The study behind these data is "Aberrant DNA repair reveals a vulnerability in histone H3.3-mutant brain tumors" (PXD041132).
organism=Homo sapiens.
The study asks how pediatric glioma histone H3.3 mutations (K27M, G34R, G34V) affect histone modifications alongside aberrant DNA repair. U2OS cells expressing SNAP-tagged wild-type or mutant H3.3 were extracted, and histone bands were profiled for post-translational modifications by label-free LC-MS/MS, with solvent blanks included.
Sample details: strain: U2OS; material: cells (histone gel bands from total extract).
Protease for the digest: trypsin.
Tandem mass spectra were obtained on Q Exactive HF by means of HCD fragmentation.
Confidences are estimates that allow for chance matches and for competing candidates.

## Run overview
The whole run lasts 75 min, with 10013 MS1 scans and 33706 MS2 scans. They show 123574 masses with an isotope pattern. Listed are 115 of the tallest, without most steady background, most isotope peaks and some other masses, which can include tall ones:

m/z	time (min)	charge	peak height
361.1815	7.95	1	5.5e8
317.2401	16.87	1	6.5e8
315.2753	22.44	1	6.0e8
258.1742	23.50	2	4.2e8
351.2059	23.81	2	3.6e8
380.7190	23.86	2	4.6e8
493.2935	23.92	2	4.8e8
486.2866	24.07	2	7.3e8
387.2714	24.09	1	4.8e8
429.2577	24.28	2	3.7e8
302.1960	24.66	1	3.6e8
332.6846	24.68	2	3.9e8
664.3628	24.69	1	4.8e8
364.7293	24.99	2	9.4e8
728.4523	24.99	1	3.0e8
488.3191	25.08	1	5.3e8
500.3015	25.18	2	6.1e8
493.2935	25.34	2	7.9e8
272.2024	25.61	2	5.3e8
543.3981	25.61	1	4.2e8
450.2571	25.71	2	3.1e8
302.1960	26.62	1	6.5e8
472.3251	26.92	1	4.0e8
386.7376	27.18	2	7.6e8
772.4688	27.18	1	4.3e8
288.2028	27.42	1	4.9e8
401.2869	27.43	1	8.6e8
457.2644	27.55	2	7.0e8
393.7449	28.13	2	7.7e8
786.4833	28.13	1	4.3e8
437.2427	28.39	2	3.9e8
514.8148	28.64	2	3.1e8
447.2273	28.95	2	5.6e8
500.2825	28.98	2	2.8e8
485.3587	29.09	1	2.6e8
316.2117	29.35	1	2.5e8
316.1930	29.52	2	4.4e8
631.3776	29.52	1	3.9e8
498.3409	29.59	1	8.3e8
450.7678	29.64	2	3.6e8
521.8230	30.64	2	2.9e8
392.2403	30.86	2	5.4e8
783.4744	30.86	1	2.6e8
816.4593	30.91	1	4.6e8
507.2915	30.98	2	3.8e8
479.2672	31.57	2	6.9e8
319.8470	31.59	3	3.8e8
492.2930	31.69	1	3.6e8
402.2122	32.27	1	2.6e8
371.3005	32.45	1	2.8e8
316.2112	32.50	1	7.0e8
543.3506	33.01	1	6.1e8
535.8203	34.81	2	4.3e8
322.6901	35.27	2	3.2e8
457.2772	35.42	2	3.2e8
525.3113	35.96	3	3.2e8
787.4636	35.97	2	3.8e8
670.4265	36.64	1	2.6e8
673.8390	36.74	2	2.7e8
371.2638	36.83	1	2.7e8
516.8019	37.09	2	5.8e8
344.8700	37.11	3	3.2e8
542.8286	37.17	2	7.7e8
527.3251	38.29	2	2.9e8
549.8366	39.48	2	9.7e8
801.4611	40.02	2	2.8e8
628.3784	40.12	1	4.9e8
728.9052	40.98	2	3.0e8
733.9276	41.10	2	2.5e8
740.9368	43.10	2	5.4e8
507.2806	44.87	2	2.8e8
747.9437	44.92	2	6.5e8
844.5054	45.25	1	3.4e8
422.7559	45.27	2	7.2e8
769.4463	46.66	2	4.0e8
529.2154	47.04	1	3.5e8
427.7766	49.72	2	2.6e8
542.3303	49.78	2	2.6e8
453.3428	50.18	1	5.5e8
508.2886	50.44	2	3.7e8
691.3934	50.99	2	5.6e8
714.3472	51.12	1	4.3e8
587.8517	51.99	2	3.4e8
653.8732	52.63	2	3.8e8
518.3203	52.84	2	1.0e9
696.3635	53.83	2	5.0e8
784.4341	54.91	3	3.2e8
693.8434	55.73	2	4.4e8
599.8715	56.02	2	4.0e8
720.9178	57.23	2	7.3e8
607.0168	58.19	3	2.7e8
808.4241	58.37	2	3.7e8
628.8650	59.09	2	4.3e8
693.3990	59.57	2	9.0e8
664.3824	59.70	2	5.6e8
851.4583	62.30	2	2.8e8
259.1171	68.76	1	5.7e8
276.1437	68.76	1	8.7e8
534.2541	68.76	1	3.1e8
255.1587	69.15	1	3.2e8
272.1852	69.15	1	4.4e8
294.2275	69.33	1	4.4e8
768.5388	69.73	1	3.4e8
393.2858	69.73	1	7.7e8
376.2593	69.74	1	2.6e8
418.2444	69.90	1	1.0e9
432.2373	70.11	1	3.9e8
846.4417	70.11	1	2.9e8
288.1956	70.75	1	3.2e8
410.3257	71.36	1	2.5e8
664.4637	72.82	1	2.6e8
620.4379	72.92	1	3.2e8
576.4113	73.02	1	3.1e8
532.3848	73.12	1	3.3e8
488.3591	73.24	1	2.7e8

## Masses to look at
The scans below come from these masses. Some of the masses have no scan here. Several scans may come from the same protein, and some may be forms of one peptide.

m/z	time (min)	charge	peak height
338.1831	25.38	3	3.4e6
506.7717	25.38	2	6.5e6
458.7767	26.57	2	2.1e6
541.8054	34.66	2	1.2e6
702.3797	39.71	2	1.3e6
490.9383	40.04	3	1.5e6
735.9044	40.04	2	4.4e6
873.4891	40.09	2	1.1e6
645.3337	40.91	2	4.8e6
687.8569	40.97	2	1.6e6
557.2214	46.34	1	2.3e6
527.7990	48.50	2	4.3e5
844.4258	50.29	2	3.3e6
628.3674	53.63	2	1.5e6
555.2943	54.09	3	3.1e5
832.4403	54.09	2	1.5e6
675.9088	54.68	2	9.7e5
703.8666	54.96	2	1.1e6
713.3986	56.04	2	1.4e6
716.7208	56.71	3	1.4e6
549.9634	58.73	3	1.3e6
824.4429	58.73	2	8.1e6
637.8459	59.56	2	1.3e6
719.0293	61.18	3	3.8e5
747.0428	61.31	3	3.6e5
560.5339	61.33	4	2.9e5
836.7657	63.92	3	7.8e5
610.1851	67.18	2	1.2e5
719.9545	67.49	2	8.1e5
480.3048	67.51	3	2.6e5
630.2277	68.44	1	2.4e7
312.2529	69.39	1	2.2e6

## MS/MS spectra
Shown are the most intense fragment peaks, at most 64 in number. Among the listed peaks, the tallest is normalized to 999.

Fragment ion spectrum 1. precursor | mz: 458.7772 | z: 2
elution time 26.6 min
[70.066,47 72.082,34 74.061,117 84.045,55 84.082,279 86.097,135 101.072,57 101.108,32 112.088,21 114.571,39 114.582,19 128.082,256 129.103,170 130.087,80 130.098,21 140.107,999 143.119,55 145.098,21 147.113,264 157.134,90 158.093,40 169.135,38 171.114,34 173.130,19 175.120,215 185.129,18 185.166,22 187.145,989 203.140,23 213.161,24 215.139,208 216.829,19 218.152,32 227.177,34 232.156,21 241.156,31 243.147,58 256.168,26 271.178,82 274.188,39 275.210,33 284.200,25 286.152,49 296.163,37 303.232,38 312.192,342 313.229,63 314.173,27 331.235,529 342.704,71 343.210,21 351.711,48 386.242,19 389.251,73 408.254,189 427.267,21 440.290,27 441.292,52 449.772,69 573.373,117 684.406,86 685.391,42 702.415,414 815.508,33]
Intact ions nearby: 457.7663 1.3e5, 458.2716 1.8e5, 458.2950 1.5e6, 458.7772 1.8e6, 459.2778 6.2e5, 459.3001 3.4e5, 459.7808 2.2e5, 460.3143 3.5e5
First choice: TLEK[+56.0262]NKK (80%); alternatively TLEKNK[+56.0262]K (10%)
Fragment assignments (first sequence):
147.113	y1+
275.210	y2+
389.251	y3+
573.373	y4+
702.415	y5+
351.711	y5++
815.508	y6+
408.254	y6++
215.139	b2+
129.103	y1-H2O+
130.087	y1-NH3+
684.406	y5-H2O+
685.391	y5-NH3+
342.704	y5-H2O++
74.061	a1+
187.145	a2+
449.772	parent-H2O++
243.147	internal NK
296.163	internal EK[+56.0262]-H2O
314.173	internal EK[+56.0262]
427.267	internal K[+56.0262]NK
84.045	E-H2O immonium
84.082	K-NH3 immonium
86.097	L/I immonium
101.108	K immonium

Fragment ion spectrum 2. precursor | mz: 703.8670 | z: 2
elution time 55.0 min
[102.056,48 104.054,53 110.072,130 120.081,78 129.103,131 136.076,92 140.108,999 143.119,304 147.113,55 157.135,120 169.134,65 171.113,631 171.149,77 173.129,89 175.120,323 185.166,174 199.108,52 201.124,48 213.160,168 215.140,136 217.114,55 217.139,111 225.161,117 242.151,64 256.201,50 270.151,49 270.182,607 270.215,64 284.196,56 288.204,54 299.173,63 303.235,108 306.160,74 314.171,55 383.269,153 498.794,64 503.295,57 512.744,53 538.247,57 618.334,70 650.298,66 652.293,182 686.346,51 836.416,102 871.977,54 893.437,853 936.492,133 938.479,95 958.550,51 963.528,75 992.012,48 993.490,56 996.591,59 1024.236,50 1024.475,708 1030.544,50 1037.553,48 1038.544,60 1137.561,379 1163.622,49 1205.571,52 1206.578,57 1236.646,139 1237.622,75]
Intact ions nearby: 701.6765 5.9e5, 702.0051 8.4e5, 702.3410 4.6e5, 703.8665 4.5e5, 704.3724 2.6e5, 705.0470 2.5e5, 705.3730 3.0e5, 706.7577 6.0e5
First choice: AVVLMGK[+56.0262]NTMMR (90%)
Fragment assignments:
175.120	y1+
306.160	y2+
538.247	y4+
652.293	y5+
836.416	y6+
893.437	y7+
1024.475	y8+
512.744	y8++
1137.561	y9+
171.113	b2+
270.182	b3+
383.269	b4+
143.119	a2+
185.166	internal VL-CO
213.160	internal VL
242.151	internal GK[+56.0262]
299.173	internal K[+56.0262]N
104.054	M immonium

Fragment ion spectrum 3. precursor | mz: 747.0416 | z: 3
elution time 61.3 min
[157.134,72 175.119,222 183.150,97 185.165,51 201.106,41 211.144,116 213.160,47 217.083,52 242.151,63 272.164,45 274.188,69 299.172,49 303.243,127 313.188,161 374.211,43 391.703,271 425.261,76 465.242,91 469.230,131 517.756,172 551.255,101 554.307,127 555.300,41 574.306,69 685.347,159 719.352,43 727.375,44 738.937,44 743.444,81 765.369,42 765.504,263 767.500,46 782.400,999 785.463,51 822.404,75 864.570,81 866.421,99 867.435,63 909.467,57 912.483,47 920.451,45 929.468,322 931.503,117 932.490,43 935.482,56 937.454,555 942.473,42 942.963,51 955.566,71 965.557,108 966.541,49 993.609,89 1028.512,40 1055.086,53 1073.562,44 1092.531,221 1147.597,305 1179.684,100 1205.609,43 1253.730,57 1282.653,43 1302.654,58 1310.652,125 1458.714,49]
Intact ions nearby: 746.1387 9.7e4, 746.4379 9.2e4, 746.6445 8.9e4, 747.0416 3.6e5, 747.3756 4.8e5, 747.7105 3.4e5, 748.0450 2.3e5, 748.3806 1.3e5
First choice: NK[+56.0262]DHPAFAPLYFPMELHR (85%)
Fragment assignments:
175.119	y1+
425.261	y3+
554.307	y4+
685.347	y5+
782.400	y6+
391.703	y6++
929.468	y7+
465.242	y7++
1092.531	y8+
1205.609	y9+
1302.654	y10+
299.172	b2+
551.255	b4+
719.352	b6+
866.421	b7+
937.454	b8+
469.230	b8++
517.756	b9++
1147.597	b10+
574.306	b10++
1310.652	b11+
765.369	y6-NH3+
1282.653	a11+
183.150	internal PL-CO
211.144	internal PL
374.211	internal PLY

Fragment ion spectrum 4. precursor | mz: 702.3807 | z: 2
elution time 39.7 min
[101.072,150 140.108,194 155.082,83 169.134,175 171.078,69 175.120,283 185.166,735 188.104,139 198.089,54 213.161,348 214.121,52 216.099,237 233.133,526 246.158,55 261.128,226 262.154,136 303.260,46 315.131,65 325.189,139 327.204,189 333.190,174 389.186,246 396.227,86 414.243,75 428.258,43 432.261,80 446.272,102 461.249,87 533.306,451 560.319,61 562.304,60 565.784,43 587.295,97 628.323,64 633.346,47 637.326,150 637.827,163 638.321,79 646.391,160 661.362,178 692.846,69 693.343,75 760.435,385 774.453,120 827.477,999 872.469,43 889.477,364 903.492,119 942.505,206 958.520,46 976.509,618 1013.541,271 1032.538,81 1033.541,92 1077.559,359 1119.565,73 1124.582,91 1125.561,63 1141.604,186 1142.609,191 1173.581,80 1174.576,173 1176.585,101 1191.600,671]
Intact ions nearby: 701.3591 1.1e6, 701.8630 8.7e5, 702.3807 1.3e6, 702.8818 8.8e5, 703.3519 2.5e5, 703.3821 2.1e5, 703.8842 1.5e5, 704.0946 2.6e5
First choice: LVNTSENLSK[+56.0262]SR (90%)
Fragment assignments:
175.120	y1+
262.154	y2+
446.272	y3+
533.306	y4+
646.391	y5+
760.435	y6+
889.477	y7+
976.509	y8+
1077.559	y9+
1191.600	y10+
213.161	b2+
327.204	b3+
1142.609	b10+
1173.581	y10-H2O+
1174.576	y10-NH3+
587.295	y10-H2O++
637.326	y11-NH3++
185.166	a2+
188.104	internal NT-CO
198.089	internal NT-H2O
214.121	internal VN
216.099	internal NT
637.827	y11-NH3++ iso1

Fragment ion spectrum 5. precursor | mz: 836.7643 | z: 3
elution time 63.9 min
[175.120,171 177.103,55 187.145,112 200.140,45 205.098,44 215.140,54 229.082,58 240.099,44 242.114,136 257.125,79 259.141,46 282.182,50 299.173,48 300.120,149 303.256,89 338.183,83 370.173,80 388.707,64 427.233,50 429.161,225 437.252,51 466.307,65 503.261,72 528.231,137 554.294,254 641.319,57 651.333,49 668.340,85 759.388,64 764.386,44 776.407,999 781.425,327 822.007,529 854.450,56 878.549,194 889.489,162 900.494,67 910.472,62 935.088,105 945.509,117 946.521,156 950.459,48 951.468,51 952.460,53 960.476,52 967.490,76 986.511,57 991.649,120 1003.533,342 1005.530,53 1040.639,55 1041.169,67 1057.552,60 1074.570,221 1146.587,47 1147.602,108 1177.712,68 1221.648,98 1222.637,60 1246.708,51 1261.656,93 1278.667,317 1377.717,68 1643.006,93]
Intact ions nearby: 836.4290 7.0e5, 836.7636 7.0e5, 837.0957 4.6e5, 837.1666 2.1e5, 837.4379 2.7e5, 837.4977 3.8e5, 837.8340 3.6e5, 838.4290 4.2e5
First choice: VAQQKNLEGYVGFANLPNQVYR (90%)
Fragment assignments:
175.120	y1+
338.183	y2+
437.252	y3+
776.407	y6+
388.707	y6++
889.489	y7+
1003.533	y8+
1074.570	y9+
1221.648	y10+
1278.667	y11+
1377.717	y12+
299.173	b3+
427.233	b4+
759.388	y6-NH3+
986.511	y8-NH3+
1057.552	y9-NH3+

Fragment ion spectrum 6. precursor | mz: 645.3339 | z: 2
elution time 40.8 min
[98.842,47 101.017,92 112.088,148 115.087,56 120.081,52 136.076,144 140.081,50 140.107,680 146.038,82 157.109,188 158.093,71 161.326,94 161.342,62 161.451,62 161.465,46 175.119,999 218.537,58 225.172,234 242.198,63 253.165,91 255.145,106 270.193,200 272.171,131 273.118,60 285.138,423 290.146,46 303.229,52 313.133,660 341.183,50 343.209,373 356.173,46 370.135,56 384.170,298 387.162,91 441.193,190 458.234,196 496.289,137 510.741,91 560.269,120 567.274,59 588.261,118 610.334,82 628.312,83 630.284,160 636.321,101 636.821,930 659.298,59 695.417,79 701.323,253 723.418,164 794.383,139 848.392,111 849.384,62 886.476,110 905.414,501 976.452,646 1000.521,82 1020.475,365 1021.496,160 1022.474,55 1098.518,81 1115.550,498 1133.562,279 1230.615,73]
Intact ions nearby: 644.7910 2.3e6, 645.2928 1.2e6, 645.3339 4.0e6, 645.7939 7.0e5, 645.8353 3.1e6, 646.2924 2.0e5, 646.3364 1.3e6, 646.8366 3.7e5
First choice: RLPENLYNDR (99%)
Fragment assignments:
175.119	y1+
290.146	y2+
794.383	y6+
1020.475	y8+
510.741	y8++
1133.562	y9+
270.193	b2+
496.289	b4+
610.334	b5+
723.418	b6+
886.476	b7+
1000.521	b8+
1115.550	b9+
157.109	y1-H2O+
158.093	y1-NH3+
273.118	y2-NH3+
387.162	y3-NH3+
905.414	y7-H2O+
253.165	b2-NH3+
1098.518	b9-NH3+
242.198	a2+
695.417	a6+
636.321	parent-H2O++
636.821	parent-NH3++
112.088	R-NH3 immonium
136.076	Y immonium

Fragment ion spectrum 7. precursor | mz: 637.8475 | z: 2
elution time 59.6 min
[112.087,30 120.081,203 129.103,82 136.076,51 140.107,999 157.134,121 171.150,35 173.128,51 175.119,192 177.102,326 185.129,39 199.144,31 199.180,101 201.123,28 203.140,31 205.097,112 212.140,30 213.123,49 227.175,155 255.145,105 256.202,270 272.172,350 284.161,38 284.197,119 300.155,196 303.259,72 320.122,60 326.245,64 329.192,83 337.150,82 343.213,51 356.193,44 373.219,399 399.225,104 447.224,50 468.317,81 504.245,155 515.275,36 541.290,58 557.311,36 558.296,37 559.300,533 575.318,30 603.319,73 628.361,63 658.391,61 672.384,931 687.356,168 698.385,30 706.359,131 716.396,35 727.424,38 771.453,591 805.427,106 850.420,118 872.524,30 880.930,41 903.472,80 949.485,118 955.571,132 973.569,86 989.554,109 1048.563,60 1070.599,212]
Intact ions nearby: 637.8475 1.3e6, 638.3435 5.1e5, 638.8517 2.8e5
First choice: GFDK[+56.0262]VLWTPR (90%)
Fragment assignments:
175.119	y1+
272.172	y2+
373.219	y3+
559.300	y4+
672.384	y5+
771.453	y6+
955.571	y7+
1070.599	y8+
205.097	b2+
320.122	b3+
504.245	b4+
603.319	b5+
716.396	b6+
255.145	y2-NH3+
356.193	y3-NH3+
541.290	y4-H2O+
698.385	b6-H2O+
177.102	a2+
575.318	a5+
256.202	internal K[+56.0262]V-CO
284.197	internal K[+56.0262]V
300.155	internal DK[+56.0262]
399.225	internal DK[+56.0262]V
447.224	internal FDK[+56.0262]
112.087	R-NH3 immonium
120.081	F immonium

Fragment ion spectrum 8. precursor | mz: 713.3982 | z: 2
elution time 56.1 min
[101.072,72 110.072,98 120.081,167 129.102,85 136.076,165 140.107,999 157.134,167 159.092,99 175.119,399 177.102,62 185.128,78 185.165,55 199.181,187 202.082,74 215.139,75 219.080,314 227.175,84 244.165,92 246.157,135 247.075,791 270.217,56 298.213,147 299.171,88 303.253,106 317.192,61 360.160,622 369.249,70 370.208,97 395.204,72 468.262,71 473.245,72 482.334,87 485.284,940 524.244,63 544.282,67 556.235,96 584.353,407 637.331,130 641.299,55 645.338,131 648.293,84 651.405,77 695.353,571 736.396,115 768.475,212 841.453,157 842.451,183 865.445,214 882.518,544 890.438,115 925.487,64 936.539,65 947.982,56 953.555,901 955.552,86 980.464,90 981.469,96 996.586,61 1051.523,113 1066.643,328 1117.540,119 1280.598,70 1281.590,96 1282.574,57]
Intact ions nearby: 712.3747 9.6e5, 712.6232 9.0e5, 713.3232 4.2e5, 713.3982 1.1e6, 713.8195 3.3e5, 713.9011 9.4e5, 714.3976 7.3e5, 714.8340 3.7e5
First choice: DMLLANK[+56.0262]VPAAAR (90%)
Fragment assignments:
175.119	y1+
246.157	y2+
317.192	y3+
485.284	y5+
584.353	y6+
768.475	y7+
882.518	y8+
953.555	y9+
1066.643	y10+
247.075	b2+
360.160	b3+
473.245	b4+
544.282	b5+
842.451	b7+
468.262	y5-NH3+
641.299	b6-NH3+
219.080	a2+
157.134	internal LA-CO
185.128	internal LA
199.181	internal LL-CO
227.175	internal LL
298.213	internal LLA
299.171	internal NK[+56.0262]
370.208	internal ANK[+56.0262]

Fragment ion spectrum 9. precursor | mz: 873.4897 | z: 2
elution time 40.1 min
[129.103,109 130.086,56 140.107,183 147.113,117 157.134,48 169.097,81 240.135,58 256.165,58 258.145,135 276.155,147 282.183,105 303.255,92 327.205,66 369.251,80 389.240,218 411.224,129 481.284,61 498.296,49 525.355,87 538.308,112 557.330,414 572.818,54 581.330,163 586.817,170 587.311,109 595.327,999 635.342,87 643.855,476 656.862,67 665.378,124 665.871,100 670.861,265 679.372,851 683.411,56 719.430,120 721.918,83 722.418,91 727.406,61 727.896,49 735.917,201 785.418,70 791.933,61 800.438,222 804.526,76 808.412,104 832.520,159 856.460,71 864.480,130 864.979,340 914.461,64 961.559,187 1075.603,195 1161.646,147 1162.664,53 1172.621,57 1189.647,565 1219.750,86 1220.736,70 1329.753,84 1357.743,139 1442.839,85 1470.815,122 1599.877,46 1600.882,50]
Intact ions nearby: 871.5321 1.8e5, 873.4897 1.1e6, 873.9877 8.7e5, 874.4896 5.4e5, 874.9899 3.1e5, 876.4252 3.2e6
First choice: K[+56.0262]AIRGHLENNPALEK (85%)
Fragment assignments:
147.113	y1+
276.155	y2+
389.240	y3+
557.330	y5+
785.418	y7+
914.461	y8+
256.165	b2+
369.251	b3+
525.355	b4+
719.430	b6+
832.520	b7+
961.559	b8+
481.284	b8++
1075.603	b9+
538.308	b9++
1189.647	b10+
595.327	b10++
643.855	b11++
1357.743	b12+
679.372	b12++
1470.815	b13+
735.917	b13++
1599.877	b14+
800.438	b14++
129.103	y1-H2O+
130.086	y1-NH3+
258.145	y2-H2O+
1172.621	b10-NH3+
586.817	b10-NH3++
635.342	b11-NH3++
670.861	b12-NH3++
727.406	b13-NH3++
791.933	b14-NH3++
157.134	a1+
804.526	a7+
1161.646	a10+
864.480	parent-H2O++
864.979	parent-NH3++
169.097	internal PA
282.183	internal PAL
411.224	internal PALE
1600.882	b14+ iso1

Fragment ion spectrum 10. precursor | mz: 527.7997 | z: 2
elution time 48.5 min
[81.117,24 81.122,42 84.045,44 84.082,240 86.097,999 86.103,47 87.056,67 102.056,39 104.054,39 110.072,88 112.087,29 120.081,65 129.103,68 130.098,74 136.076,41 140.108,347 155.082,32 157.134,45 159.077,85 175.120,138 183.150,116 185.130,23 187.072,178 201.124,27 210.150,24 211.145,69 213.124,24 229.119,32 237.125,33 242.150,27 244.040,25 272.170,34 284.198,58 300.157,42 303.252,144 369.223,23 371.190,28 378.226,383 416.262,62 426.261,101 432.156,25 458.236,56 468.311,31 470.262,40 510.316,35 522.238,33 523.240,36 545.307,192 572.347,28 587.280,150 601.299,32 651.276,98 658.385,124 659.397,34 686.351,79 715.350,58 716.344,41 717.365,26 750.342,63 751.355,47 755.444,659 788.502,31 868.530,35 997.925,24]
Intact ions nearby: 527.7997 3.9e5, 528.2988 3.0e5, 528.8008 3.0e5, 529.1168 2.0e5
First choice: GEIPLELQR (99%)
Fragment assignments:
175.120	y1+
416.262	y3+
545.307	y4+
658.385	y5+
755.444	y6+
378.226	y6++
868.530	y7+
187.072	b2+
300.157	b3+
369.223	y6-H2O++
159.077	a2+
183.150	internal IP-CO
211.145	internal IP
242.150	internal LQ
84.045	E-H2O immonium
86.097	L/I immonium
102.056	E immonium
112.087	R-NH3 immonium

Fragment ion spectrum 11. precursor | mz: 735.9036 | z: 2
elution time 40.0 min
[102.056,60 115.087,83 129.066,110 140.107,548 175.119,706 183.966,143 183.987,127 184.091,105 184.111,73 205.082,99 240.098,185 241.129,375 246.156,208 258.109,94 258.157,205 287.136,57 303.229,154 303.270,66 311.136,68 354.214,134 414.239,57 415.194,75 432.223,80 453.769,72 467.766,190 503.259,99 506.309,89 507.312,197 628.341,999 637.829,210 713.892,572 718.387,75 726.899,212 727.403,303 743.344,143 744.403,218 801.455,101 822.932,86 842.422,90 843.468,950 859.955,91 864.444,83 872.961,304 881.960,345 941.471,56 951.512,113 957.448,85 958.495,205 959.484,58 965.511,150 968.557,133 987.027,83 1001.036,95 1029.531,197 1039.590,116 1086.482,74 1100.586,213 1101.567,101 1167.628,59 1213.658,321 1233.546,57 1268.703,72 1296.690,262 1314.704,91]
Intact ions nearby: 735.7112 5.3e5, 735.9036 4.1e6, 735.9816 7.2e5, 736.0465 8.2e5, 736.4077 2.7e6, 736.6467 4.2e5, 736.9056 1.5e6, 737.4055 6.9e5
First choice: TRLAADVGK[+56.0262]AGAER (90%)
Fragment assignments:
175.119	y1+
432.223	y4+
503.259	y5+
744.403	y7+
843.468	y8+
958.495	y9+
1029.531	y10+
1100.586	y11+
1213.658	y12+
258.157	b2+
628.341	b6+
727.403	b7+
968.557	b9+
1039.590	b10+
1296.690	b13+
287.136	y2-NH3+
415.194	y4-NH3+
941.471	y9-NH3+
241.129	b2-NH3+
354.214	b3-NH3+
951.512	b9-NH3+
1268.703	a13+
726.899	parent-H2O++
129.066	internal AG
258.109	internal AAD
102.056	E immonium

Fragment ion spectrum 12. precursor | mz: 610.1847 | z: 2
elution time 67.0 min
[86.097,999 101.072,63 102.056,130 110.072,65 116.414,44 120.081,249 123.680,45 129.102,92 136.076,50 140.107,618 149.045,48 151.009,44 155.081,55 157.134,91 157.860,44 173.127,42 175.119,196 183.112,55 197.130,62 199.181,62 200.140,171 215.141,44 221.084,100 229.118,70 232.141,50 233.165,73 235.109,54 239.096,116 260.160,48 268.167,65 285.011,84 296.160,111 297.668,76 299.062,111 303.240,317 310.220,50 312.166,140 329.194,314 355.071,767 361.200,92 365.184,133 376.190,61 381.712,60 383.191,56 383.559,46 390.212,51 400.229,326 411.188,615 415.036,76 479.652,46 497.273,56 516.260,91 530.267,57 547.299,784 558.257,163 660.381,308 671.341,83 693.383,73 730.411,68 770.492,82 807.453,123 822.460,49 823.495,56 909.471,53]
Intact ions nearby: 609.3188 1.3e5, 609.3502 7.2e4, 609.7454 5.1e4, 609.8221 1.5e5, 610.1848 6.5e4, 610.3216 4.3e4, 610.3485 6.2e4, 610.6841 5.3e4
First choice: no confident match

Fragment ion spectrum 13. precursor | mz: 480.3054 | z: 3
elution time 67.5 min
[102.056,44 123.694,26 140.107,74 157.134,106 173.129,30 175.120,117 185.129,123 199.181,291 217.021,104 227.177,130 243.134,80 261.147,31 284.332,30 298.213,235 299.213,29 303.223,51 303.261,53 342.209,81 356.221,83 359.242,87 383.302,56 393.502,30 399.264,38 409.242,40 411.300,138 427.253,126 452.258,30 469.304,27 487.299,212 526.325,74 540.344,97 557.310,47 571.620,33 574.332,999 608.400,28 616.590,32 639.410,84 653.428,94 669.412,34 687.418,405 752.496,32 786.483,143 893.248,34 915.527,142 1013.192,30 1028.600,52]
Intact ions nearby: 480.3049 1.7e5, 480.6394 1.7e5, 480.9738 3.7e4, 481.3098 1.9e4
First choice: LIALLEVLSQK[+56.0262]R (90%)
Fragment assignments:
175.120	y1+
359.242	y2+
487.299	y3+
574.332	y4+
687.418	y5+
786.483	y6+
915.527	y7+
1028.600	y8+
227.177	b2+
298.213	b3+
411.300	b4+
653.428	b6+
752.496	b7+
342.209	y2-NH3+
557.310	y4-NH3+
669.412	y5-H2O+
199.181	a2+
383.302	a4+
157.134	internal IA-CO
185.129	internal IA
243.134	internal LE
356.221	internal LLE
102.056	E immonium

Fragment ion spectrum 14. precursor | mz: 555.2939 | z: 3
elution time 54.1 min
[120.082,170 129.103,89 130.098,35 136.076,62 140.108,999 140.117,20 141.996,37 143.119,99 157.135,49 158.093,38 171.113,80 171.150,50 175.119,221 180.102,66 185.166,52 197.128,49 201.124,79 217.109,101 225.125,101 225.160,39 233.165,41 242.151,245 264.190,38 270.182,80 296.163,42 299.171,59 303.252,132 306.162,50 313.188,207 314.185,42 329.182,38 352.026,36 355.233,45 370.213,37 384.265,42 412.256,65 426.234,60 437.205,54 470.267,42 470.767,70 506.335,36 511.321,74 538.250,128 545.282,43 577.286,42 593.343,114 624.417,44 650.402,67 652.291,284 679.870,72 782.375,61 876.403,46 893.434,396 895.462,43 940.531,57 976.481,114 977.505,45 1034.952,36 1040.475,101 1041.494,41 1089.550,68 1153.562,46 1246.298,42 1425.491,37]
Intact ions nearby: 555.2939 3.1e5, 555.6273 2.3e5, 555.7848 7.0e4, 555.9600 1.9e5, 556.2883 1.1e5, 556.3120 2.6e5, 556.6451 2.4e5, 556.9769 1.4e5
Compared with scan 2, this peptide measures about 257.14 Da heavier. Recurring here: scan 2's y1+, y2+, y4+, y5+ and y7+.
First choice: GK[+56.0262]AVVLM[+15.9949]GK[+56.0262]NTMMR (90%)
Fragment assignments:
175.119	y1+
306.162	y2+
437.205	y3+
538.250	y4+
652.291	y5+
893.434	y7+
1040.475	y8+
1153.562	y9+
577.286	y9++
242.151	b2+
313.188	b3+
412.256	b4+
511.321	b5+
624.417	b6+
679.870	b12++
158.093	y1-NH3+
876.403	y7-NH3+
976.481	y8-CH4SO+
545.282	y9-CH4SO++
225.125	b2-NH3+
296.163	b3-NH3+
384.265	a4+
270.182	internal AVV
355.233	internal K[+56.0262]AV

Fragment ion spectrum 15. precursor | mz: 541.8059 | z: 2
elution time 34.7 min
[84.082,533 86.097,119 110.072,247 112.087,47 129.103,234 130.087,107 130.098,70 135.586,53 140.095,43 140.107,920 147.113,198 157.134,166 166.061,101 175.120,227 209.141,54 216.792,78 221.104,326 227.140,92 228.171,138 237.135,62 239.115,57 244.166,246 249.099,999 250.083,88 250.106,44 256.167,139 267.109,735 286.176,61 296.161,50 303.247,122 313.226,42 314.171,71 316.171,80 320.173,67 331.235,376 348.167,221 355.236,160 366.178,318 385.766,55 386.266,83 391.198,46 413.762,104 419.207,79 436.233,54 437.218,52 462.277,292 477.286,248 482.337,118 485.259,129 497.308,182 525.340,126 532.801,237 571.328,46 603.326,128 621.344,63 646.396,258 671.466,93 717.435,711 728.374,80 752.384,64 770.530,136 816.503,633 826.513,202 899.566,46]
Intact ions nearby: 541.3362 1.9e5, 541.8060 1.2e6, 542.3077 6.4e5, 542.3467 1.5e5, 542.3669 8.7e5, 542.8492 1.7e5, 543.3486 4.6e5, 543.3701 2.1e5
First choice: EHVAK[+56.0262]MK[+56.0262]K (90%)
Fragment assignments:
147.113	y1+
331.235	y2+
462.277	y3+
646.396	y4+
717.435	y5+
816.503	y6+
477.286	y7++
267.109	b2+
366.178	b3+
437.218	b4+
621.344	b5+
752.384	b6+
129.103	y1-H2O+
130.087	y1-NH3+
313.226	y2-H2O+
249.099	b2-H2O+
348.167	b3-H2O+
419.207	b4-H2O+
603.326	b5-H2O+
239.115	a2+
532.801	parent-H2O++
209.141	internal HV-CO
228.171	internal AK[+56.0262]-CO
237.135	internal HV
256.167	internal AK[+56.0262]
316.171	internal K[+56.0262]M
355.236	internal VAK[+56.0262]
571.328	internal AK[+56.0262]MK[+56.0262]
84.082	K-NH3 immonium
110.072	H immonium

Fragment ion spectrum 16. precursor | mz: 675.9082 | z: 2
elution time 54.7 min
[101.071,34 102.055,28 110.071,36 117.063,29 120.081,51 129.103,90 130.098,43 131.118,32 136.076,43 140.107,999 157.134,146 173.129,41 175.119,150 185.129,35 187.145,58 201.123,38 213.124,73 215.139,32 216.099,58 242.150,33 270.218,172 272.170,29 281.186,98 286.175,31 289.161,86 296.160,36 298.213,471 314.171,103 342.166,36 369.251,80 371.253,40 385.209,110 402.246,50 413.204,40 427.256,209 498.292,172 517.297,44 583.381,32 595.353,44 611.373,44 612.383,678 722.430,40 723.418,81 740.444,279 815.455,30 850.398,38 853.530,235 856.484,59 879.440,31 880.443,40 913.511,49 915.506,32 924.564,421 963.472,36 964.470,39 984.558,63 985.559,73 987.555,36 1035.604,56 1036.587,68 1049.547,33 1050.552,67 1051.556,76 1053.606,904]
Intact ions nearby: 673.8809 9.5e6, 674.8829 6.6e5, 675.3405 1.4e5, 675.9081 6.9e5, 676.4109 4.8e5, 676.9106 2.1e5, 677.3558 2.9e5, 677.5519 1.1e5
First choice: LK[+56.0262]EALQPLINR (90%)
Fragment assignments:
175.119	y1+
289.161	y2+
402.246	y3+
612.383	y5+
740.444	y6+
853.530	y7+
924.564	y8+
1053.606	y9+
298.213	b2+
427.256	b3+
498.292	b4+
611.373	b5+
595.353	y5-NH3+
723.418	y6-NH3+
1035.604	y9-H2O+
1036.587	y9-NH3+
281.186	b2-NH3+
270.218	a2+
583.381	a5+
157.134	internal AL-CO
185.129	internal AL
242.150	internal LQ
286.175	internal K[+56.0262]E-CO
296.160	internal K[+56.0262]E-H2O
314.171	internal K[+56.0262]E
385.209	internal K[+56.0262]EA
101.071	Q immonium
102.055	E immonium

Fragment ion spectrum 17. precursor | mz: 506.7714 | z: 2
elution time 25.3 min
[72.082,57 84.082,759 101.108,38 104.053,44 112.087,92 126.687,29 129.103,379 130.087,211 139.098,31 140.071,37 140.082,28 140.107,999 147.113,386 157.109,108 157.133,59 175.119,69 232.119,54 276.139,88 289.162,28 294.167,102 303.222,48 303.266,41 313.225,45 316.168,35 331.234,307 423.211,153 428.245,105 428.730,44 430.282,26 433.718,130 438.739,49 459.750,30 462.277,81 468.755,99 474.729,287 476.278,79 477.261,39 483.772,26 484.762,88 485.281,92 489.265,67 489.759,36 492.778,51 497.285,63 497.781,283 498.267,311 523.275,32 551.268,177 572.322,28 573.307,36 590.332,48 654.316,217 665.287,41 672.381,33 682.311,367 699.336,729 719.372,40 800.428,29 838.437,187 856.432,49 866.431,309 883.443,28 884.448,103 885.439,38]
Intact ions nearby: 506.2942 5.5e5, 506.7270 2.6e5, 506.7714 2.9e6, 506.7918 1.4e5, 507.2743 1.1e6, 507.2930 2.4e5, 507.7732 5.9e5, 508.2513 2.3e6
First choice: RHEQMK[+56.0262]K (90%)
Fragment assignments:
147.113	y1+
331.234	y2+
462.277	y3+
590.332	y4+
719.372	y5+
856.432	y6+
294.167	b2+
423.211	b3+
551.268	b4+
276.139	b4++
682.311	b5+
866.431	b6+
433.718	b6++
129.103	y1-H2O+
130.087	y1-NH3+
313.225	y2-H2O+
572.322	y4-H2O+
573.307	y4-NH3+
665.287	b5-NH3+
523.275	a4+
654.316	a5+
838.437	a6+
84.082	K-NH3 immonium
101.108	K immonium
104.053	M immonium
112.087	R-NH3 immonium

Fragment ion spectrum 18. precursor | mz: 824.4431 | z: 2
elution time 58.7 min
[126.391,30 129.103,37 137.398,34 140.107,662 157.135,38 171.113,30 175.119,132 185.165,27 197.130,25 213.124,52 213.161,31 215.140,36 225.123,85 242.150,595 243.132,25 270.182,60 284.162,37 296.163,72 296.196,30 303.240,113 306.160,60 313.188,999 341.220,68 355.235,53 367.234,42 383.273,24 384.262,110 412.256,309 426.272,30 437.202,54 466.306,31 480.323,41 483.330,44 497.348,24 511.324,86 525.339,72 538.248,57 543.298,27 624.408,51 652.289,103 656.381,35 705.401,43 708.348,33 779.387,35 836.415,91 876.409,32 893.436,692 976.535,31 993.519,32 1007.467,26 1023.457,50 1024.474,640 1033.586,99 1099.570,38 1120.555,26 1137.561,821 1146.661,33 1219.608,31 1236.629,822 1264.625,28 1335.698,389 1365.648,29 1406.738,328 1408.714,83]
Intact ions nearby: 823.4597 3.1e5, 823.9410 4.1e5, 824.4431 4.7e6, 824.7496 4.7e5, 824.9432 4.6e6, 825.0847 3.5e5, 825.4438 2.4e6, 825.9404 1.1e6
Against scan 14, the neutral mass is about 15.99 Da lighter. Shared peaks include scan 14's b5+, b6+, y1+, y2+, y3+, y4+, y5+ and y7+. Moved by the same mass: scan 14's y8+ to 1024.474, y9+ to 1137.561.
First choice: GK[+56.0262]AVVLMGK[+56.0262]NTMMR (90%)
Fragment assignments:
175.119	y1+
306.160	y2+
437.202	y3+
538.248	y4+
652.289	y5+
836.415	y6+
893.436	y7+
1024.474	y8+
1137.561	y9+
1236.629	y10+
1335.698	y11+
1406.738	y12+
242.150	b2+
313.188	b3+
412.256	b4+
511.324	b5+
624.408	b6+
876.409	y7-NH3+
1219.608	y10-NH3+
225.123	b2-NH3+
296.163	b3-NH3+
384.262	a4+
483.330	a5+
171.113	internal AV
185.165	internal VL-CO
213.161	internal VL
270.182	internal AVV
355.235	internal K[+56.0262]AV

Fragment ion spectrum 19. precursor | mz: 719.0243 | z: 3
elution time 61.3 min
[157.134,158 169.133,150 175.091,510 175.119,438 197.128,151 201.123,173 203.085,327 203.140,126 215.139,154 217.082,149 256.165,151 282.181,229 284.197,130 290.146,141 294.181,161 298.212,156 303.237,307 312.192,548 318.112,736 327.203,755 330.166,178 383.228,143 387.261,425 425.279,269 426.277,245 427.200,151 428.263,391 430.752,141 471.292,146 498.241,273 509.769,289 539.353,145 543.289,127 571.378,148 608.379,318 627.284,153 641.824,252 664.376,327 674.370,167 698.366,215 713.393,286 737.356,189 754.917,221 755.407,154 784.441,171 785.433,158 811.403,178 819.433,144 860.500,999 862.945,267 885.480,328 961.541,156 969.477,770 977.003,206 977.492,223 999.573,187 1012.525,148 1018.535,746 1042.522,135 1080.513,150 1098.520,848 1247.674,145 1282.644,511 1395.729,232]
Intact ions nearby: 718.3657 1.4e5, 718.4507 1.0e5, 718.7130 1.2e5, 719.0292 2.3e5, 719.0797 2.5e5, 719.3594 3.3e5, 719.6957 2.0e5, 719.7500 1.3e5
First choice: MADLSELLK[+56.0262]EGTK[+56.0262]EAHDR (90%)
Fragment assignments:
175.119	y1+
290.146	y2+
498.241	y4+
627.284	y5+
811.403	y6+
969.477	y8+
1098.520	y9+
1282.644	y10+
641.824	y10++
1395.729	y11+
698.366	y11++
754.917	y12++
819.433	y13++
862.945	y14++
977.003	y16++
1012.525	y17++
203.085	b2+
318.112	b3+
1080.513	y9-H2O+
175.091	a2+
330.166	internal LSE

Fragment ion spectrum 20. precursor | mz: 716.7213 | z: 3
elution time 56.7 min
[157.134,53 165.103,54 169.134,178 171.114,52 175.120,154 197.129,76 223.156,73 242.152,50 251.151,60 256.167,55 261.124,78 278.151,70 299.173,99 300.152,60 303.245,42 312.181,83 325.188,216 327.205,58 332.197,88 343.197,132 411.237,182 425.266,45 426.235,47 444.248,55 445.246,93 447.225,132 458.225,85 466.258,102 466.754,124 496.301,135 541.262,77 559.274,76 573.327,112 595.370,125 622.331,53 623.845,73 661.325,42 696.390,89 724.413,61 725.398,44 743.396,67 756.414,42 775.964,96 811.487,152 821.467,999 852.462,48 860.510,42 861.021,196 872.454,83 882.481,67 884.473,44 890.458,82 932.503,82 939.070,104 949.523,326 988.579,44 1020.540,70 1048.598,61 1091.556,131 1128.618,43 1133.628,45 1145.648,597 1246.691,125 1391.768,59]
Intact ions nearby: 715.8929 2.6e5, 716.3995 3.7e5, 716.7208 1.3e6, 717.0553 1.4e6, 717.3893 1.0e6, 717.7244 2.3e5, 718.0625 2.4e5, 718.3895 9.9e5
First choice: HIGISFTPK[+56.0262]EVGEHVVSVR selected as M+1 (30%)
Fragment assignments:
175.120	y1+
882.481	y8+
1391.768	y12+
696.390	y12++
251.151	b2+
756.414	b7+
223.156	a2+

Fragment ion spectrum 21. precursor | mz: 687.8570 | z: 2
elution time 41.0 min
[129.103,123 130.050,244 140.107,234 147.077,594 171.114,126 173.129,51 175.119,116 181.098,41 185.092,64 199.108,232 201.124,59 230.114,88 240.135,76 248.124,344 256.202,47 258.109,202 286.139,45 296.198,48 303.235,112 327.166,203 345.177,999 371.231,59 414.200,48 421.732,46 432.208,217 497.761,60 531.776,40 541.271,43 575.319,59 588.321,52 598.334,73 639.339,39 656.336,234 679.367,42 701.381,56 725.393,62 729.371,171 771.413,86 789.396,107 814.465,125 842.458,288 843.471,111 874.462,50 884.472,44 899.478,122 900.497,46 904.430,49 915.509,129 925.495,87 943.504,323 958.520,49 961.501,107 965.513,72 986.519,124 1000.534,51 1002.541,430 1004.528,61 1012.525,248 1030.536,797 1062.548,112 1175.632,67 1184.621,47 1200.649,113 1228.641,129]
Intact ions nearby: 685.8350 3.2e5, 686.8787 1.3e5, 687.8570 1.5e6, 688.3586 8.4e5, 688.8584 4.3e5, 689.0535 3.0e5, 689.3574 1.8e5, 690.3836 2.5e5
First choice: K[+56.0262]REQMLTSPTQ (85%)
Fragment assignments:
147.077	y1+
248.124	y2+
345.177	y3+
432.208	y4+
598.334	b4+
729.371	b5+
842.458	b6+
421.732	b6++
943.504	b7+
1030.536	b8+
1228.641	b10+
130.050	y1-NH3+
230.114	y2-H2O+
327.166	y3-H2O+
414.200	y4-H2O+
925.495	b7-H2O+
1012.525	b8-H2O+
701.381	a5+
814.465	a6+
915.509	a7+
1002.541	a8+
1200.649	a10+
171.114	internal PT-CO
181.098	internal PT-H2O
185.092	internal SP
199.108	internal PT
258.109	internal EQ
286.139	internal TSP

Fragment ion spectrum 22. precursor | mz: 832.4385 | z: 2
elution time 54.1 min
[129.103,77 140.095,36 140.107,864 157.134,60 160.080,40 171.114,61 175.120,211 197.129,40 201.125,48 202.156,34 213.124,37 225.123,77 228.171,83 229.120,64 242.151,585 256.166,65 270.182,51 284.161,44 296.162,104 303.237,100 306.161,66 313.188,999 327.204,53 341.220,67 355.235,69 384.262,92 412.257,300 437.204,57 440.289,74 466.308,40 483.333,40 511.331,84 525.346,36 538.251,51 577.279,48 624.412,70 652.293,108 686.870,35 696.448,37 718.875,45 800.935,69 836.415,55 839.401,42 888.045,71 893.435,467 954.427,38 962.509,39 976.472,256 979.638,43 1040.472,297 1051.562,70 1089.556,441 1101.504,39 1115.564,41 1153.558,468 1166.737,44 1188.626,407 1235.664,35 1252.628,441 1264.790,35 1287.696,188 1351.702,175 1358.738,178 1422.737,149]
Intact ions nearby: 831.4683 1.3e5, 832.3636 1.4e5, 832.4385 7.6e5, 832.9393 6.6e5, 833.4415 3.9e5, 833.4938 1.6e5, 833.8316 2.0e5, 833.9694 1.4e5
Same neutral mass as scan 14, at another charge and at about the same time. Shared peaks include that scan's y2+, y3+, y4+, y5+, y7+, y8+, y9+ and y9++.
First choice: GK[+56.0262]AVVLM[+15.9949]GK[+56.0262]NTMMR (90%)
Fragment assignments:
175.120	y1+
306.161	y2+
437.204	y3+
538.251	y4+
652.293	y5+
836.415	y6+
893.435	y7+
1040.472	y8+
1153.558	y9+
577.279	y9++
1252.628	y10+
1351.702	y11+
1422.737	y12+
242.151	b2+
313.188	b3+
412.257	b4+
511.331	b5+
624.412	b6+
1358.738	b12+
976.472	y8-CH4SO+
1089.556	y9-CH4SO+
1188.626	y10-CH4SO+
1287.696	y11-CH4SO+
225.123	b2-NH3+
296.162	b3-NH3+
384.262	a4+
483.333	a5+
171.114	internal AV
228.171	internal K[+56.0262]A-CO
256.166	internal K[+56.0262]A
270.182	internal AVV
355.235	internal K[+56.0262]AV

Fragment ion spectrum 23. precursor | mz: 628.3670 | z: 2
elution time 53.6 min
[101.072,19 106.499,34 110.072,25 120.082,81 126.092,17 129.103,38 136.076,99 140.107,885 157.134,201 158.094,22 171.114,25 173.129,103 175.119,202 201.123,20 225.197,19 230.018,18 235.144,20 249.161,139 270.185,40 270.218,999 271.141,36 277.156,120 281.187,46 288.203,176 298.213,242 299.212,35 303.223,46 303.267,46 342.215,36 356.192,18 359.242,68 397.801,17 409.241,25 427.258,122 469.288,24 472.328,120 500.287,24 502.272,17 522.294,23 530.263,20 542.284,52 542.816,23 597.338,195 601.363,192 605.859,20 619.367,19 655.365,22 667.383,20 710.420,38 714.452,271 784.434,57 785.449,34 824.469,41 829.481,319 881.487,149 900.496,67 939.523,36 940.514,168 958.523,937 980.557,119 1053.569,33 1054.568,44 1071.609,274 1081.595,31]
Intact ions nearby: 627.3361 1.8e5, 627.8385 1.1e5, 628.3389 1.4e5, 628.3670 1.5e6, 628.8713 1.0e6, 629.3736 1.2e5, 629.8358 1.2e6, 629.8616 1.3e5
First choice: K[+56.0262]LEDLELK[+56.0262]R (90%)
Fragment assignments:
175.119	y1+
359.242	y2+
472.328	y3+
601.363	y4+
714.452	y5+
829.481	y6+
958.523	y7+
1071.609	y8+
298.213	b2+
427.258	b3+
542.284	b4+
655.365	b5+
158.094	y1-NH3+
342.215	y2-NH3+
940.514	y7-H2O+
281.187	b2-NH3+
409.241	b3-H2O+
157.134	a1+
270.218	a2+
619.367	parent-H2O++

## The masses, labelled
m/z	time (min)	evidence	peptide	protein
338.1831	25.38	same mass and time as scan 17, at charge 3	RHEQMK[+56.0262]K	SEPTIN7
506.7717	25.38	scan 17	RHEQMK[+56.0262]K	SEPTIN7
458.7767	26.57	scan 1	TLEK[+56.0262]NKK (site uncertain)	SEPTIN7
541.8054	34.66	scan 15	EHVAK[+56.0262]MK[+56.0262]K	SEPTIN7
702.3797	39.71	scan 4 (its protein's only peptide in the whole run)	LVNTSENLSK[+56.0262]SR	VTI1B (rests on one peptide)
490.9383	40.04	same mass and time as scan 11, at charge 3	TRLAADVGK[+56.0262]AGAER	SLC25A5
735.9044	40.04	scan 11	TRLAADVGK[+56.0262]AGAER	SLC25A5
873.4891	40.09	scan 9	K[+56.0262]AIRGHLENNPALEK	RPLP0 (or a close relative)
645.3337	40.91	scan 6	RLPENLYNDR	UQCRB
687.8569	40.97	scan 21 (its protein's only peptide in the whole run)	K[+56.0262]REQMLTSPTQ	AGK (rests on one peptide)
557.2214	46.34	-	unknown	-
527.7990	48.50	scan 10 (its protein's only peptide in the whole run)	GEIPLELQR	UBXN2B (rests on one peptide)
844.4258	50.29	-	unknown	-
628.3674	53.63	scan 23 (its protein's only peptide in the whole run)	K[+56.0262]LEDLELK[+56.0262]R	PPP2R5E (rests on one peptide)
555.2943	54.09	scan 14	GK[+56.0262]AVVLM[+15.9949]GK[+56.0262]NTMMR	RPLP0
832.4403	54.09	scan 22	GK[+56.0262]AVVLM[+15.9949]GK[+56.0262]NTMMR	RPLP0
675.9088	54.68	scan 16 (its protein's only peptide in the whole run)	LK[+56.0262]EALQPLINR	DOCK7 (rests on one peptide)
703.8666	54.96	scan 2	AVVLMGK[+56.0262]NTMMR	RPLP0
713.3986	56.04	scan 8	DMLLANK[+56.0262]VPAAAR	RPLP0 (or a close relative)
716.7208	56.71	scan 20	HIGISFTPK[+56.0262]EVGEHVVSVR selected as M+1 (only a guess)	FLNC, if the peptide is right
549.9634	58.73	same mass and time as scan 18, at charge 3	GK[+56.0262]AVVLMGK[+56.0262]NTMMR	RPLP0
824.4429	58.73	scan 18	GK[+56.0262]AVVLMGK[+56.0262]NTMMR	RPLP0
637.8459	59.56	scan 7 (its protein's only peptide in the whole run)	GFDK[+56.0262]VLWTPR	GALM (rests on one peptide)
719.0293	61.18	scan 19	MADLSELLK[+56.0262]EGTK[+56.0262]EAHDR	HMOX2
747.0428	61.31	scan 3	NK[+56.0262]DHPAFAPLYFPMELHR	HMOX2
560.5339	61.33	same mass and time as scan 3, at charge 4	NK[+56.0262]DHPAFAPLYFPMELHR	HMOX2
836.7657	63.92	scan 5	VAQQKNLEGYVGFANLPNQVYR	SEPTIN7
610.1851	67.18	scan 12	unknown	-
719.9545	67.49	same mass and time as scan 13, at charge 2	LIALLEVLSQK[+56.0262]R	FLNC (or a close relative)
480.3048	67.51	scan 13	LIALLEVLSQK[+56.0262]R	FLNC (or a close relative)
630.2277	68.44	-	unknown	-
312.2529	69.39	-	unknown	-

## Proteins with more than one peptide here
- Scans 1, 5, 15 and 17: 4 peptides of Septin-7 (SEPTIN7, Q16181). These scans cover residues 21-42, 345-352, 382-388 and 426-432 of its 437 residues.
- Scans 2, 8, 9, 14, 18 and 22: 4 peptides of Large ribosomal subunit protein uL10 (RPLP0, P05388). These scans cover residues 49-77 and 100-112 of its 317 residues. 2 of the peptides could also come from a close relative.
- Scans 3 and 19: 2 peptides of Heme oxygenase 2 (HMOX2, P30519). These scans cover residues 30-47 and 88-105 of its 316 residues.